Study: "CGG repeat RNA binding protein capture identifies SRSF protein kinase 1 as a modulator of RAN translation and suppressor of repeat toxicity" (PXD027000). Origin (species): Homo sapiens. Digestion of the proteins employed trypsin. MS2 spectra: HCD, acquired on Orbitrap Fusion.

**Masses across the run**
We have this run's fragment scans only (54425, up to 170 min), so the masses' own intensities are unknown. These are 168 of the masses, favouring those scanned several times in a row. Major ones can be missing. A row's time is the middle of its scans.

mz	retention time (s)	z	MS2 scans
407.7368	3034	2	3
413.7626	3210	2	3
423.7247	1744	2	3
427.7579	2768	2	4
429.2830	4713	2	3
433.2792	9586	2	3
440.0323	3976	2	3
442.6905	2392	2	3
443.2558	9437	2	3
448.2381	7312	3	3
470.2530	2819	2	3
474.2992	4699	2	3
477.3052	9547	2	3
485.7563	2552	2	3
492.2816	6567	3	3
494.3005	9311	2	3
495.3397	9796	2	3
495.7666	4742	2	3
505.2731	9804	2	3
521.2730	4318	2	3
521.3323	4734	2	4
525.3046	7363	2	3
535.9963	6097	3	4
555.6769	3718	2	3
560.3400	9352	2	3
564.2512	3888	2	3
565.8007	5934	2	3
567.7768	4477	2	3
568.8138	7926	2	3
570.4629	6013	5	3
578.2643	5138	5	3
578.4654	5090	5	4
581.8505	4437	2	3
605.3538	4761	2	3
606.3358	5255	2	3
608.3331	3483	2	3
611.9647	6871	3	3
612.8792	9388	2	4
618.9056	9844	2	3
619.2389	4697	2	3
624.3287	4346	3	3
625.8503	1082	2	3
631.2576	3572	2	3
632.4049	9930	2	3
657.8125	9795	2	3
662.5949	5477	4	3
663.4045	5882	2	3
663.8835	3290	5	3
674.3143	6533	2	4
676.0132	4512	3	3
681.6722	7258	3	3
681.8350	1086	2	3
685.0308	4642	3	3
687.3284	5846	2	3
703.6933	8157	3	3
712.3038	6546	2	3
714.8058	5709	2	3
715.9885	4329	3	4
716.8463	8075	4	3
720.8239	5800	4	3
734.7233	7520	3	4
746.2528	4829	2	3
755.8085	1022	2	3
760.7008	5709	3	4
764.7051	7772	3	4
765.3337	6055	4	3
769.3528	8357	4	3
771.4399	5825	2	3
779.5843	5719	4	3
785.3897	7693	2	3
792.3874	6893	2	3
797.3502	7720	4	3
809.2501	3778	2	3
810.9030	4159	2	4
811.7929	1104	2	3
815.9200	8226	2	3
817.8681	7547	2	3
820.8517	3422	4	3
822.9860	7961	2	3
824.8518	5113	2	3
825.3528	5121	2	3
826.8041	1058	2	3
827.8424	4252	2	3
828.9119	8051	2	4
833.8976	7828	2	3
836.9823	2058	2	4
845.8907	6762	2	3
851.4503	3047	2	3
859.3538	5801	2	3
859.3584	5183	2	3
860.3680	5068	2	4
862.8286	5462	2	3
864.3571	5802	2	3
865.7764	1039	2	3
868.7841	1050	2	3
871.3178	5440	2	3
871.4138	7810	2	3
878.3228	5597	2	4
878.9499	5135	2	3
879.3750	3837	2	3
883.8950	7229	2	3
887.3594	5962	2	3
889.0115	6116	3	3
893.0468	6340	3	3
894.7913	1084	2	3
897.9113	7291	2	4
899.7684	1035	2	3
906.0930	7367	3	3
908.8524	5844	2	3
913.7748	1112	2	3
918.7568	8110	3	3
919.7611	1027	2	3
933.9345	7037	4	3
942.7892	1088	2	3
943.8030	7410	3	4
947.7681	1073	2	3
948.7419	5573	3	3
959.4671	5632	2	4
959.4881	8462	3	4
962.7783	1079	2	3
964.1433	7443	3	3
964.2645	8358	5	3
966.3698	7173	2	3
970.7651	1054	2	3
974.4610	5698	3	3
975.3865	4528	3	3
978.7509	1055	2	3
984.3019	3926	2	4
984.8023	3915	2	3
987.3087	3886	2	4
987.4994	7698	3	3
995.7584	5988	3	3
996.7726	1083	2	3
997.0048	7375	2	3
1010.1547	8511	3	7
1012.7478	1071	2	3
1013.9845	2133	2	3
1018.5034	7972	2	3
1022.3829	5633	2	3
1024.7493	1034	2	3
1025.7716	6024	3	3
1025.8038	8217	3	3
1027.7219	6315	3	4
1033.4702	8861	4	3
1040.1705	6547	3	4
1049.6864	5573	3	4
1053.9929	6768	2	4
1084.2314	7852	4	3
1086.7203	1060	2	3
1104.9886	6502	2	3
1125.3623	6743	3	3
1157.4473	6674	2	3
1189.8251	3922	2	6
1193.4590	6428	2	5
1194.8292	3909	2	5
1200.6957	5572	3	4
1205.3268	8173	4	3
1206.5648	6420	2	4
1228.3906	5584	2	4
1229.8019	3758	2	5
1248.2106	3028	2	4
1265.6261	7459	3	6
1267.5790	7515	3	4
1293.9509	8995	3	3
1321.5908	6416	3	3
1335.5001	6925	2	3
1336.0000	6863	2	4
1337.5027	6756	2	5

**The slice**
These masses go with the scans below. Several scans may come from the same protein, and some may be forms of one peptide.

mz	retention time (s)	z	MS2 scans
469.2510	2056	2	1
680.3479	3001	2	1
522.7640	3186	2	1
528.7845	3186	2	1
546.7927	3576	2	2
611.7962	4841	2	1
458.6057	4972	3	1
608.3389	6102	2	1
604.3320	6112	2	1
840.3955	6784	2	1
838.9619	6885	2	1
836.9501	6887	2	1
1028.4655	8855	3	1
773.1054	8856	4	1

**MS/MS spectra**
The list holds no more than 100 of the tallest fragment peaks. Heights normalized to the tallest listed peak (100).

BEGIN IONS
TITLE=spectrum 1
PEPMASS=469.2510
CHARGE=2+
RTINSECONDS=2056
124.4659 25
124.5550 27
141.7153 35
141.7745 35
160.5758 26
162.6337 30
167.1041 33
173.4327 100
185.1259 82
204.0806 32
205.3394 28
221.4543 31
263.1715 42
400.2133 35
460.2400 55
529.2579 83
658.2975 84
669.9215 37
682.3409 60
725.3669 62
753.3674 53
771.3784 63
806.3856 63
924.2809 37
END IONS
Proposed peptide: IR[+10.0083]EESGAR[+10.0083] (secure)
From: Poly(rC)-binding protein 1 (PCBP1, Q15365)
Annotated peaks:
mz,ion
658.2975,y6
529.2579,y5
185.1259,y1
806.3856,y7-H2O
682.3409,b6
460.2400,p-H2O++
753.3674,b7
263.1715,b2-NH3
400.2133,y4

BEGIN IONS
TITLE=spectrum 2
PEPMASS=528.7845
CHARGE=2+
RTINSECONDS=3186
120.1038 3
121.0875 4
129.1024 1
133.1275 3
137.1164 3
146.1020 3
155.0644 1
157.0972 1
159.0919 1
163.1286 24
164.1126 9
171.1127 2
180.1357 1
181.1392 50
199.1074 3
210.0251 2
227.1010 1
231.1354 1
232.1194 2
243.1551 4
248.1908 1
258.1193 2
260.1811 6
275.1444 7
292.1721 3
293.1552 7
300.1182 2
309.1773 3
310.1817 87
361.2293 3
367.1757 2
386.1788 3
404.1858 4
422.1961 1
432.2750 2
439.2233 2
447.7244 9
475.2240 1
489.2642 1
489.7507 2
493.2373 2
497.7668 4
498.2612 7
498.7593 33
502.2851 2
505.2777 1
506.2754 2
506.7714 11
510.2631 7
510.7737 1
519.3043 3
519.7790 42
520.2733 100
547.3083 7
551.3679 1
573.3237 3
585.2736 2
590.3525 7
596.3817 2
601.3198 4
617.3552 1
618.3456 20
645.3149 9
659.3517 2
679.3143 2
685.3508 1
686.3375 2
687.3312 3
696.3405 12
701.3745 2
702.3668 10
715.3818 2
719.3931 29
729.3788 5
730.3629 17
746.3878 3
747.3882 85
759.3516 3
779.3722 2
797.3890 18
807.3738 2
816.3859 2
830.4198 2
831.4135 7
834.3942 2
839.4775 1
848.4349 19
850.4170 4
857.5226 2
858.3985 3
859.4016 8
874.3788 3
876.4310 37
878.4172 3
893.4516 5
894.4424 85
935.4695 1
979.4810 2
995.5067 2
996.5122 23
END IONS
Proposed peptide: R[+6.0201]PTWAEER[+6.0201] (secure)
From: Protein LSM14 homolog A (LSM14A, Q8ND56)
Annotated peaks:
mz,ion
520.2733,p-NH3++
310.1817,y2
747.3882,b6
894.4424,y7
181.1392,y1
519.7790,p-H2O++
876.4310,b7
719.3931,a6
163.1286,y1-H2O
618.3456,b5
848.4349,a7
797.3890,y6
730.3629,b6-NH3
696.3405,y5
164.1126,y1-NH3
447.7244,y7++
859.4016,b7-NH3
547.3083,b4
590.3525,a5
293.1552,y2-NH3
510.2631,y4
260.1811,b2
729.3788,b6-H2O
601.3198,b5-NH3
243.1551,b2-NH3
292.1721,y2-H2O
199.1074,internal-PT
361.2293,b3
779.3722,y6-H2O
439.2233,y3
493.2373,y4-NH3
679.3143,y5-NH3
171.1127,internal-PT-CO
159.0919,W immonium
422.1961,y3-NH3

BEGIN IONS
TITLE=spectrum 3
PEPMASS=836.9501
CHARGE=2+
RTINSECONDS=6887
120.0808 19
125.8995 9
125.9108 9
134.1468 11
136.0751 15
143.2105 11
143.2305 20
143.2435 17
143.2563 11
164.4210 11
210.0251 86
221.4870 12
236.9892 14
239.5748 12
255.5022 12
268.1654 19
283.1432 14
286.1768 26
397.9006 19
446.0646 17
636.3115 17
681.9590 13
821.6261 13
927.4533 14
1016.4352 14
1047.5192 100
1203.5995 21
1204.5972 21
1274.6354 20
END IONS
Proposed peptide: AITIAGVPQSVTEC[+57.0215]VK (probable)
From: Poly(rC)-binding protein 1 (PCBP1, Q15365)
Annotated peaks:
mz,ion
1047.5192,y9
286.1768,b3
1204.5972,y11 isotope
1203.5995,y11
1274.6354,y12
268.1654,b3-H2O
636.3115,y5

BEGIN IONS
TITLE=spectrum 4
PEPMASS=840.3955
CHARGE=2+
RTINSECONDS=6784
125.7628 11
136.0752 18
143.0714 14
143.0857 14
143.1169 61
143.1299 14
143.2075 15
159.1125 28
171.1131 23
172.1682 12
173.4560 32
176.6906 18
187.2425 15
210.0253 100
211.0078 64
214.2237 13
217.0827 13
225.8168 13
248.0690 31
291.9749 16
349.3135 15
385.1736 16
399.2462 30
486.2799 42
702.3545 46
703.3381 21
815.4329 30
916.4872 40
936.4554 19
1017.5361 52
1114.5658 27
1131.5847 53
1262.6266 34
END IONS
Proposed peptide: GISC[+57.0215]MNTTLSESPFK[+8.0142] (secure)
From: Inorganic pyrophosphatase (PPA1, Q15181)
Annotated peaks:
mz,ion
143.1169,a2
1131.5847,y10
1017.5361,y9
702.3545,y6
486.2799,y4
916.4872,y8
1262.6266,y11
248.0690,internal-SC[+57.0215]
815.4329,y7
399.2462,y3
171.1131,b2
217.0827,internal-SE

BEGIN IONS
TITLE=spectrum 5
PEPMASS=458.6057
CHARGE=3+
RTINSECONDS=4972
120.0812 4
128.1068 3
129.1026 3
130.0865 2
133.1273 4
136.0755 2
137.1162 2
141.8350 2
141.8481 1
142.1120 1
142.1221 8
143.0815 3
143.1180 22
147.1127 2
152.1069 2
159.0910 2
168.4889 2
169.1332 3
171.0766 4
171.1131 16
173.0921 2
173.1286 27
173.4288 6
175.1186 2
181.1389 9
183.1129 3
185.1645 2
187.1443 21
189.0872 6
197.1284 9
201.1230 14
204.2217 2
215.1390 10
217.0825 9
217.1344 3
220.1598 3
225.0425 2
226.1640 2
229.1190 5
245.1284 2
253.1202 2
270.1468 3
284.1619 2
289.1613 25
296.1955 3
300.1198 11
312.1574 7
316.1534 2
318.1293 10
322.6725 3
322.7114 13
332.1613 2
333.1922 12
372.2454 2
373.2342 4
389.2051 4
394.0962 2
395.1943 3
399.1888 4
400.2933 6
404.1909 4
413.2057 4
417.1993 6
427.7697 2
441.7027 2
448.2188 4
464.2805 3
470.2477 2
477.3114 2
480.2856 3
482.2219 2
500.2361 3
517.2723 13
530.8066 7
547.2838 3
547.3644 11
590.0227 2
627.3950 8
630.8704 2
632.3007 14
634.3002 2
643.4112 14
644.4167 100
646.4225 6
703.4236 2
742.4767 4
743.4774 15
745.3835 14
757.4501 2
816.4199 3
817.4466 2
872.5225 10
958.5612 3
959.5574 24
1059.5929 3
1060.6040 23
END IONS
Proposed peptide: ITVTSEVPFSK[+4.0251]R[+6.0201] (secure)
From: Large ribosomal subunit protein eL22 (RPL22, P35268)
Annotated peaks:
mz,ion
644.4167,y5
173.1286,internal-TV-CO
959.5574,y8
1060.6040,y9
187.1443,a2
743.4774,y6
201.1230,internal-TV
322.7114,y5++
300.1198,internal-TSE-H2O
547.3644,y4
318.1293,internal-TSE
215.1390,b2
872.5225,y7
217.0825,internal-SE
197.1284,b2-H2O
181.1389,y1
627.3950,y5-NH3
530.8066,y9++
400.2933,y3
417.1993,internal-VTSE
189.0872,internal-TS
229.1190,internal-EV
171.0766,internal-TS-H2O
413.2057,internal-SEVP
120.0812,F immonium
389.2051,internal-TVTS
217.1344,internal-PF-CO
183.1129,internal-TV-H2O
220.1598,internal-SK[+4.0251]
464.2805,internal-PFSK[+4.0251]
296.1955,b3-H2O
480.2856,y8++
332.1613,internal-PFS
372.2454,y6++
245.1284,internal-PF
316.1534,internal-SEV
630.8704,y11++

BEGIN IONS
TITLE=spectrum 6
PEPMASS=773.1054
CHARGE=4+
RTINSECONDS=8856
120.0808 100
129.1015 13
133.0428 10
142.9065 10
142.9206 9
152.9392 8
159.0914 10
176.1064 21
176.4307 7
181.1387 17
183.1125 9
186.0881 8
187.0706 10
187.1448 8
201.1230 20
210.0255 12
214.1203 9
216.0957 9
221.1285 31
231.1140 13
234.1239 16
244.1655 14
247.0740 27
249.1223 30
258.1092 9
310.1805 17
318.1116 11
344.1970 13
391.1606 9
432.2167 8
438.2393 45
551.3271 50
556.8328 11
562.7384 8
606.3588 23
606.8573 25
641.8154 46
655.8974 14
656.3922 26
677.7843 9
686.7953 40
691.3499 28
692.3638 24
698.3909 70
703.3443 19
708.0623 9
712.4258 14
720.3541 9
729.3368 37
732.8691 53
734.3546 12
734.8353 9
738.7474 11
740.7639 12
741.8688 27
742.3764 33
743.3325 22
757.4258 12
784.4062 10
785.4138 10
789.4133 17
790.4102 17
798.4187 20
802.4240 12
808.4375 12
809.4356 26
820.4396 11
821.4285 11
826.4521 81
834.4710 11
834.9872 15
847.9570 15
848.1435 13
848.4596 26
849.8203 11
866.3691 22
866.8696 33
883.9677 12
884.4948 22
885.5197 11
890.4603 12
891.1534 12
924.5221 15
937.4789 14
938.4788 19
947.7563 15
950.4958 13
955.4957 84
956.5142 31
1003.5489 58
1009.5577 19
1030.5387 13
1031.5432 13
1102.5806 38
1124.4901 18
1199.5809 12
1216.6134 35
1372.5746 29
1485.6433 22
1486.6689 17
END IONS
Proposed peptide: FTLDC[+57.0215]THPVEDGIMDAANFEQFLQER[+6.0201] (secure)
From: Large ribosomal subunit protein eL22 (RPL22, P35268)
Annotated peaks:
mz,ion
120.0808,F immonium
955.4957,y7
826.4521,y6
698.3909,y5
551.3271,y4
438.2393,y3
686.7953,b12++
1102.5806,y8
1216.6134,y9
866.8696,b15++ isotope
221.1285,a2
249.1223,b2
1372.5746,b12
247.0740,internal-MD
809.4356,y6-NH3
866.3691,b15++
1485.6433,b13
743.3325,b13++
938.4788,y7-NH3
310.1805,y2
181.1387,y1
947.7563,y24+++
937.4789,y7-H2O
231.1140,b2-H2O
344.1970,b3-H2O
1199.5809,y9-NH3
808.4375,y6-H2O
318.1116,internal-MDA
187.0706,internal-DA
133.0428,C(cam) immonium
391.1606,internal-NFE
677.7843,b12-H2O++
258.1092,internal-EQ
186.0881,internal-AN

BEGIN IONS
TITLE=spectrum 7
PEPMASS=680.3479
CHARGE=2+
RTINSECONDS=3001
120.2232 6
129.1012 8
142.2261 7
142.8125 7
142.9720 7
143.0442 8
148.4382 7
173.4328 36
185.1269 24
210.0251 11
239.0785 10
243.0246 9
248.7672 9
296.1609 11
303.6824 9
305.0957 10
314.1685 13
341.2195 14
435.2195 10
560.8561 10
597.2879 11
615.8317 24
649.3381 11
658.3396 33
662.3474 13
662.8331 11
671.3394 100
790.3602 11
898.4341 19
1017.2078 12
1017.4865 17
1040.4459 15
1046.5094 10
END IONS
Proposed peptide: ER[+10.0083]R[+10.0083]PTWAEER[+10.0083] (secure)
From: Protein LSM14 homolog A (LSM14A, Q8ND56)
Annotated peaks:
mz,ion
671.3394,p-H2O++
185.1269,y1
615.8317,y9++
898.4341,y7
314.1685,y2
296.1609,b2
1046.5094,b8

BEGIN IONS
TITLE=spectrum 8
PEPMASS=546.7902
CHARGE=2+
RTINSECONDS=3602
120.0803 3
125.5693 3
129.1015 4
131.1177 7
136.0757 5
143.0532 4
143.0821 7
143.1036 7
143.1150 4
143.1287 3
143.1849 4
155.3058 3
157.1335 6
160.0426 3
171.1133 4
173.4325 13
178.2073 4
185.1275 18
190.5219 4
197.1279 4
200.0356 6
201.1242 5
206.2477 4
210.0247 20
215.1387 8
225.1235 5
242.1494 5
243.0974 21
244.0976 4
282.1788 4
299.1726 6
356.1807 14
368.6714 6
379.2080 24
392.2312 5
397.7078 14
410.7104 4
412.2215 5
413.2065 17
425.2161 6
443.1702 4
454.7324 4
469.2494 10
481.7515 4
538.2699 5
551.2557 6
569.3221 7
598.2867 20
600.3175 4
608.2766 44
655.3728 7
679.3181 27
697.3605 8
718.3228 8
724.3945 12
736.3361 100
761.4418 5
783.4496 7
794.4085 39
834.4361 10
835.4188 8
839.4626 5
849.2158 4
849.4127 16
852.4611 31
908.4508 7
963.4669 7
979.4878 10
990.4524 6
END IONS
Proposed peptide: IANPVEGSSGR[+6.0201] (secure)
From: Poly(rC)-binding protein 1 (PCBP1, Q15365)
Annotated peaks:
mz,ion
794.4085,y8
598.2867,y6
185.1275,b2
397.7078,y8++
979.4878,y10
469.2494,y5
697.3605,y7
908.4508,y9
157.1335,a2
299.1726,b3
412.2215,y4
538.2699,p-NH3++
454.7324,y9++

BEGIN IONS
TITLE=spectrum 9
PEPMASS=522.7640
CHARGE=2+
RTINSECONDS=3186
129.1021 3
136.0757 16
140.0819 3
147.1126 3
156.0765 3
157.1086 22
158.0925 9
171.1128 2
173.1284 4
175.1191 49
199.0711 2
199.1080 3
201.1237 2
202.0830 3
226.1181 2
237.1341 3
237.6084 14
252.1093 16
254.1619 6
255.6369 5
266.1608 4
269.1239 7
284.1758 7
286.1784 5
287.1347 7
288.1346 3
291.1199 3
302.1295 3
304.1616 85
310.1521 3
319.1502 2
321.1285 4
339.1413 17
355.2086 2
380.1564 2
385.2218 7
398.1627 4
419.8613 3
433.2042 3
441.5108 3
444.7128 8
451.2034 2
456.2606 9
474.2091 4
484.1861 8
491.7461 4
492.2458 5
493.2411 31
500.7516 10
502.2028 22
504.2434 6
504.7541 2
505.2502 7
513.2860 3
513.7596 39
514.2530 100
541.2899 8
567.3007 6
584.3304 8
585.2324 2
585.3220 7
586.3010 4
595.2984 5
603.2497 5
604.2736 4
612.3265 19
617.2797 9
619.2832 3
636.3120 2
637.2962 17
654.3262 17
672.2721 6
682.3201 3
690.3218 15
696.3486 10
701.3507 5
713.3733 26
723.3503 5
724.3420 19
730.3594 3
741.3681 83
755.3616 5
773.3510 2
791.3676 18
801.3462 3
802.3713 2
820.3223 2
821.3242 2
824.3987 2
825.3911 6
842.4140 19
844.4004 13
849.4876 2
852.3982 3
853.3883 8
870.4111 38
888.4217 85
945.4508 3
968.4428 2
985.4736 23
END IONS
Proposed peptide: RPTWAEER (secure)
From: Protein LSM14 homolog A (LSM14A, Q8ND56)
Annotated peaks:
mz,ion
514.2530,p-NH3++
304.1616,y2
888.4217,y7
741.3681,b6
175.1191,y1
513.7596,p-H2O++
870.4111,b7
713.3733,a6
157.1086,y1-H2O
842.4140,a7
612.3265,b5
724.3420,b6-NH3
791.3676,y6
690.3218,y5
158.0925,y1-NH3
584.3304,a5
444.7128,y7++
541.2899,b4
853.3883,b7-NH3
287.1347,y2-NH3
254.1619,b2
504.2434,y4
595.2984,b5-NH3
199.1080,internal-PT
852.3982,b7-H2O
288.1346,internal-TW
433.2042,y3
237.1341,b2-NH3
773.3510,y6-H2O
355.2086,b3
171.1128,internal-PT-CO

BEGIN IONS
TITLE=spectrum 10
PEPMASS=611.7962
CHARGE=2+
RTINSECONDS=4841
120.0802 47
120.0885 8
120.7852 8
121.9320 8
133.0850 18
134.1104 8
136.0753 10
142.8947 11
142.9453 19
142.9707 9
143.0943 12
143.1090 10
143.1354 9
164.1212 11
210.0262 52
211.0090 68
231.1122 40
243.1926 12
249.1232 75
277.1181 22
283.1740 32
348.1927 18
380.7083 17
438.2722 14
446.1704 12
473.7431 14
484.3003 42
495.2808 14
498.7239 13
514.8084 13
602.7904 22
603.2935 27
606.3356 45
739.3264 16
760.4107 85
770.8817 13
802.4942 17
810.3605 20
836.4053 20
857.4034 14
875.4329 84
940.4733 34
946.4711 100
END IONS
Proposed peptide: EFADFEYR[+10.0083]K[+8.0142] (probable)
From: Protein LSM14 homolog A (LSM14A, Q8ND56)
Annotated peaks:
mz,ion
946.4711,y7
760.4107,y5
875.4329,y6
249.1232,a2
120.0802,F immonium
484.3003,y3
603.2935,p-H2O++ isotope
602.7904,p-H2O++
277.1181,b2
380.7083,y5++
473.7431,y7++
136.0753,Y immonium

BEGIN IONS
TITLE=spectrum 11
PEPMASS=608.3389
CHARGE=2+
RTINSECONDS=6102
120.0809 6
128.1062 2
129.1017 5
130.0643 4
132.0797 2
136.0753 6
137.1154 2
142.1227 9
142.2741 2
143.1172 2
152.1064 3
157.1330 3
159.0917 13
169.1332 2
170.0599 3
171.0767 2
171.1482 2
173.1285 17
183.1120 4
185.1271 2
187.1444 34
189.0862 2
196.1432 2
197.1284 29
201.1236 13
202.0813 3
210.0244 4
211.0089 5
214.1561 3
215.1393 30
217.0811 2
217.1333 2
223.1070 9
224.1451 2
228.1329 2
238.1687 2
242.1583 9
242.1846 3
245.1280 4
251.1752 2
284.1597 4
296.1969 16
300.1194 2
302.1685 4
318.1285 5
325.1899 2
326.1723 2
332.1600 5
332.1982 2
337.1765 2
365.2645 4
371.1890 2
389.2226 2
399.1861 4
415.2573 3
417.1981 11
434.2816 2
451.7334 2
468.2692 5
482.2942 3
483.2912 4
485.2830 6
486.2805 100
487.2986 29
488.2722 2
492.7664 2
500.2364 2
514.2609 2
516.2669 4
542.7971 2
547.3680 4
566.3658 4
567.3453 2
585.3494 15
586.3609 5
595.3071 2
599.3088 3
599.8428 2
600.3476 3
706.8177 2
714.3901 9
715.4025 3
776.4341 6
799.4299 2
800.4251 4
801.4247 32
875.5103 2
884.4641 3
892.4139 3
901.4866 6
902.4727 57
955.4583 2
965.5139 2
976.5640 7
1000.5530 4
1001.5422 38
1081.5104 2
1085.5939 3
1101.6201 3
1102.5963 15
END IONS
Against scan 5, the neutral mass is about 158.13 Da lighter. Recurring here: scan 5's b2. Moved by the same mass: that scan's y3 to 242.1583 (y2 here), y4 to 389.2226 (y3 here), y5 to 486.2805 (y4 here), y6 to 585.3494 (y5 here), y7 to 714.3901 (y6 here).
Proposed peptide: ITVTSEVPFSK[+8.0142] (secure)
From: Large ribosomal subunit protein eL22 (RPL22, P35268)
Annotated peaks:
mz,ion
486.2805,y4
902.4727,y8
1001.5422,y9
187.1444,a2
801.4247,y7
215.1393,b2
197.1284,b2-H2O
173.1285,internal-TV-CO
296.1969,b3-H2O
1102.5963,y10
585.3494,y5
201.1236,internal-TV
417.1981,internal-VTSE
242.1583,y2
714.3901,y6
120.0809,F immonium
332.1600,internal-PFS
318.1285,internal-TSE
468.2692,y4-H2O
245.1280,internal-PF
183.1120,internal-TV-H2O
884.4641,y8-H2O
415.2573,b4
217.1333,internal-PF-CO
217.0811,internal-SE
137.1154,y1-H2O
300.1194,internal-TSE-H2O
171.0767,internal-TS-H2O
542.7971,y10-H2O++
389.2226,y3
451.7334,y8++
224.1451,y2-H2O
492.7664,y9-NH3++
326.1723,internal-EVP
567.3453,y5-H2O
189.0862,internal-TS

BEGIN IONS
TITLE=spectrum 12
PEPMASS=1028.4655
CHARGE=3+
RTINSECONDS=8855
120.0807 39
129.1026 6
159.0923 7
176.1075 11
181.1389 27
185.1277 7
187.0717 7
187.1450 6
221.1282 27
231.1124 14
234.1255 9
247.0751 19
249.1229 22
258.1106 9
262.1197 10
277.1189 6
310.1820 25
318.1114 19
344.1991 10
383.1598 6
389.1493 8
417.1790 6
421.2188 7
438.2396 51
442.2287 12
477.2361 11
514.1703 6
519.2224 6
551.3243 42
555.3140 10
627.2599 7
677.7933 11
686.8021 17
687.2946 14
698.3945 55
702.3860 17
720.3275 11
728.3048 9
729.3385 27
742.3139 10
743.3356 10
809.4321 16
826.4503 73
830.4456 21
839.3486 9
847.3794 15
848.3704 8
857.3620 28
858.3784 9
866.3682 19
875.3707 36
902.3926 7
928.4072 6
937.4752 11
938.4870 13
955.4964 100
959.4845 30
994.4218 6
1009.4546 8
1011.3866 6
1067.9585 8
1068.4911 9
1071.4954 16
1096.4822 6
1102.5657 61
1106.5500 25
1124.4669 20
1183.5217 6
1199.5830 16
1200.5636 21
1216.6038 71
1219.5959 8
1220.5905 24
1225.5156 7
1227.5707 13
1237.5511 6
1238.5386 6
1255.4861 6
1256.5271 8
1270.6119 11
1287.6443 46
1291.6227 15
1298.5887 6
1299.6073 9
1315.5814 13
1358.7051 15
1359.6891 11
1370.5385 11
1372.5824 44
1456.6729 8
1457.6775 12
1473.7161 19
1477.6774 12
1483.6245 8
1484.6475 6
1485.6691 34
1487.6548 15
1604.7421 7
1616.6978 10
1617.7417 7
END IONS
Compared with scan 6, this peptide measures about 6.02 Da lighter. The peaks in common include that scan's b2, b12, b12++, b13, b13++ and b15++.
Proposed peptide: FTLDC[+57.0215]THPVEDGIMDAANFEQFLQER (probable)
From: Large ribosomal subunit protein eL22 (RPL22, P35268)
Annotated peaks:
mz,ion
1372.5824,b12
120.0807,F immonium
875.3707,b7
1485.6691,b13
857.3620,b7-H2O
221.1282,a2
249.1229,b2
866.3682,b15++
318.1114,internal-MDA
686.8021,b12++
1071.4954,b9
847.3794,a7
231.1124,b2-H2O
1315.5814,b11
1457.6775,a13
677.7933,b12-H2O++
477.2361,b4
743.3356,b13++
344.1991,b3-H2O
1616.6978,b14
258.1106,internal-DAA
1067.9585,b19++
389.1493,internal-LDC[+57.0215]
994.4218,b18++
514.1703,internal-DC[+57.0215]TH
417.1790,internal-DGIM
519.2224,internal-NFEQ
928.4072,b17-H2O++
1096.4822,y19-NH3++

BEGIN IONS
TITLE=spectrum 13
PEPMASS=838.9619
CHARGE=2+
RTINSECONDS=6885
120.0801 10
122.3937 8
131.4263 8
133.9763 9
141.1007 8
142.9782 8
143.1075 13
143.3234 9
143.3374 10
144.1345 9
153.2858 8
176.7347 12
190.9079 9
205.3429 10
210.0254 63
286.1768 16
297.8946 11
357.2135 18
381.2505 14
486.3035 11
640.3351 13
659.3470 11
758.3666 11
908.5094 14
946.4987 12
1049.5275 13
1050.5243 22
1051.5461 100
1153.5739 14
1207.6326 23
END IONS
Compared with scan 3, the neutral mass is about 4.02 Da heavier. The peaks in common include that scan's b3. Moved by the same mass: that scan's y5 to 640.3351, y9 to 1051.5461, y11 to 1207.6326.
Proposed peptide: AITIAGVPQSVTEC[+57.0215]VK[+4.0251] (probable)
From: Poly(rC)-binding protein 1 (PCBP1, Q15365)
Annotated peaks:
mz,ion
1051.5461,y9
1207.6326,y11
286.1768,b3
381.2505,b4-H2O
640.3351,y5

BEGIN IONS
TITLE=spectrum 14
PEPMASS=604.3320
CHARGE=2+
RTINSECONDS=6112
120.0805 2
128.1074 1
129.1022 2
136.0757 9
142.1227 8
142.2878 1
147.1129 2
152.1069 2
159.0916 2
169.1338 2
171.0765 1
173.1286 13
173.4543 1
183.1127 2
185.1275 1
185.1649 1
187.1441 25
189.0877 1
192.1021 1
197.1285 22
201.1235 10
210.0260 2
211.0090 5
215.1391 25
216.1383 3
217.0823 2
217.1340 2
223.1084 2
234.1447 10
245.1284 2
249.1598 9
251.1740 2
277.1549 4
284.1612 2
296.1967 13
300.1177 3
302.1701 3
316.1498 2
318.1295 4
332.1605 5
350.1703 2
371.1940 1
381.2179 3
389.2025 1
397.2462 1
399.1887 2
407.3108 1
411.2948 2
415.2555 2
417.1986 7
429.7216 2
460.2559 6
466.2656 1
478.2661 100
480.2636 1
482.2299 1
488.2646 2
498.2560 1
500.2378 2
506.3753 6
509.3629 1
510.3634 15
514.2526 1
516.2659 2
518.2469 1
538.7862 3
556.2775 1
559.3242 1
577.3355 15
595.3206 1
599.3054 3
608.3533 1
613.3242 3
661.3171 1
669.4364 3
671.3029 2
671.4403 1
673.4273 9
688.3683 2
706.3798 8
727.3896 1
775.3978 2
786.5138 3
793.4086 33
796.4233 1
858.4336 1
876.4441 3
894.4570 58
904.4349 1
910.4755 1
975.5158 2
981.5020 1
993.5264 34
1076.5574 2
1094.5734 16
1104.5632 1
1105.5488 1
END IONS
Relative to scan 11, this peptide measures about 8.01 Da lighter. Shared peaks include scan 11's b2 and b4. Shifted by that mass: scan 11's y2 to 234.1447, y3 to 381.2179, y4 to 478.2661, y5 to 577.3355, y6 to 706.3798.
Proposed peptide: ITVTSEVPFSK (secure)
From: Large ribosomal subunit protein eL22 (RPL22, P35268)
Annotated peaks:
mz,ion
478.2661,y4
894.4570,y8
993.5264,y9
793.4086,y7
187.1441,a2
215.1391,b2
197.1285,b2-H2O
1094.5734,y10
577.3355,y5
296.1967,b3-H2O
173.1286,internal-TV-CO
201.1235,internal-TV
234.1447,y2
706.3798,y6
417.1986,internal-VTSE
460.2559,y4-H2O
332.1605,internal-PFS
318.1295,internal-TSE
538.7862,y10-H2O++
381.2179,y3
302.1701,internal-TVT
876.4441,y8-H2O
613.3242,b6-H2O
300.1177,internal-TSE-H2O
245.1284,internal-PF
975.5158,y9-H2O
284.1612,internal-TVT-H2O
129.1022,y1-H2O
488.2646,y9-H2O++
183.1127,internal-TV-H2O
217.1340,internal-PF-CO
775.3978,y7-H2O
120.0805,F immonium
415.2555,b4
316.1498,internal-SEV
688.3683,y6-H2O
147.1129,y1
1076.5574,y10-H2O
217.0823,internal-SE
389.2025,internal-TVTS
559.3242,y5-H2O
397.2462,b4-H2O
171.0765,internal-TS-H2O
189.0877,internal-TS

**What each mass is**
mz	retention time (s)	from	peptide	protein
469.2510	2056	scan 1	IR[+10.0083]EESGAR[+10.0083]	PCBP1
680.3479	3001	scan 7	ER[+10.0083]R[+10.0083]PTWAEER[+10.0083]	LSM14A
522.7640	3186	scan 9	RPTWAEER	LSM14A
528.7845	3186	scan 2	R[+6.0201]PTWAEER[+6.0201]	LSM14A
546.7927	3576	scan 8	IANPVEGSSGR[+6.0201]	PCBP1
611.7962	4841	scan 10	EFADFEYR[+10.0083]K[+8.0142]	LSM14A
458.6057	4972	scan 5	ITVTSEVPFSK[+4.0251]R[+6.0201]	RPL22
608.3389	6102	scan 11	ITVTSEVPFSK[+8.0142]	RPL22
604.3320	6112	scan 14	ITVTSEVPFSK	RPL22
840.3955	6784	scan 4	GISC[+57.0215]MNTTLSESPFK[+8.0142]	PPA1
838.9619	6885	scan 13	AITIAGVPQSVTEC[+57.0215]VK[+4.0251]	PCBP1
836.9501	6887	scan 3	AITIAGVPQSVTEC[+57.0215]VK	PCBP1
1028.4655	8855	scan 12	FTLDC[+57.0215]THPVEDGIMDAANFEQFLQER	RPL22
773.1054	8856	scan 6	FTLDC[+57.0215]THPVEDGIMDAANFEQFLQER[+6.0201]	RPL22

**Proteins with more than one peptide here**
- Scans 1, 3, 8 and 13: 3 peptides of Poly(rC)-binding protein 1 (PCBP1, Q15365). These scans cover residues 39-46, 145-160 and 315-325 of its 356 residues.
- Scans 2, 7, 9 and 10: 3 peptides of Protein LSM14 homolog A (LSM14A, Q8ND56). These scans cover residues 380-389 and 449-457 of its 463 residues.
- Scans 5, 6, 11, 12 and 14: 3 peptides of Large ribosomal subunit protein eL22 (RPL22, P35268). These scans cover residues 21-46 and 70-81 of its 128 residues.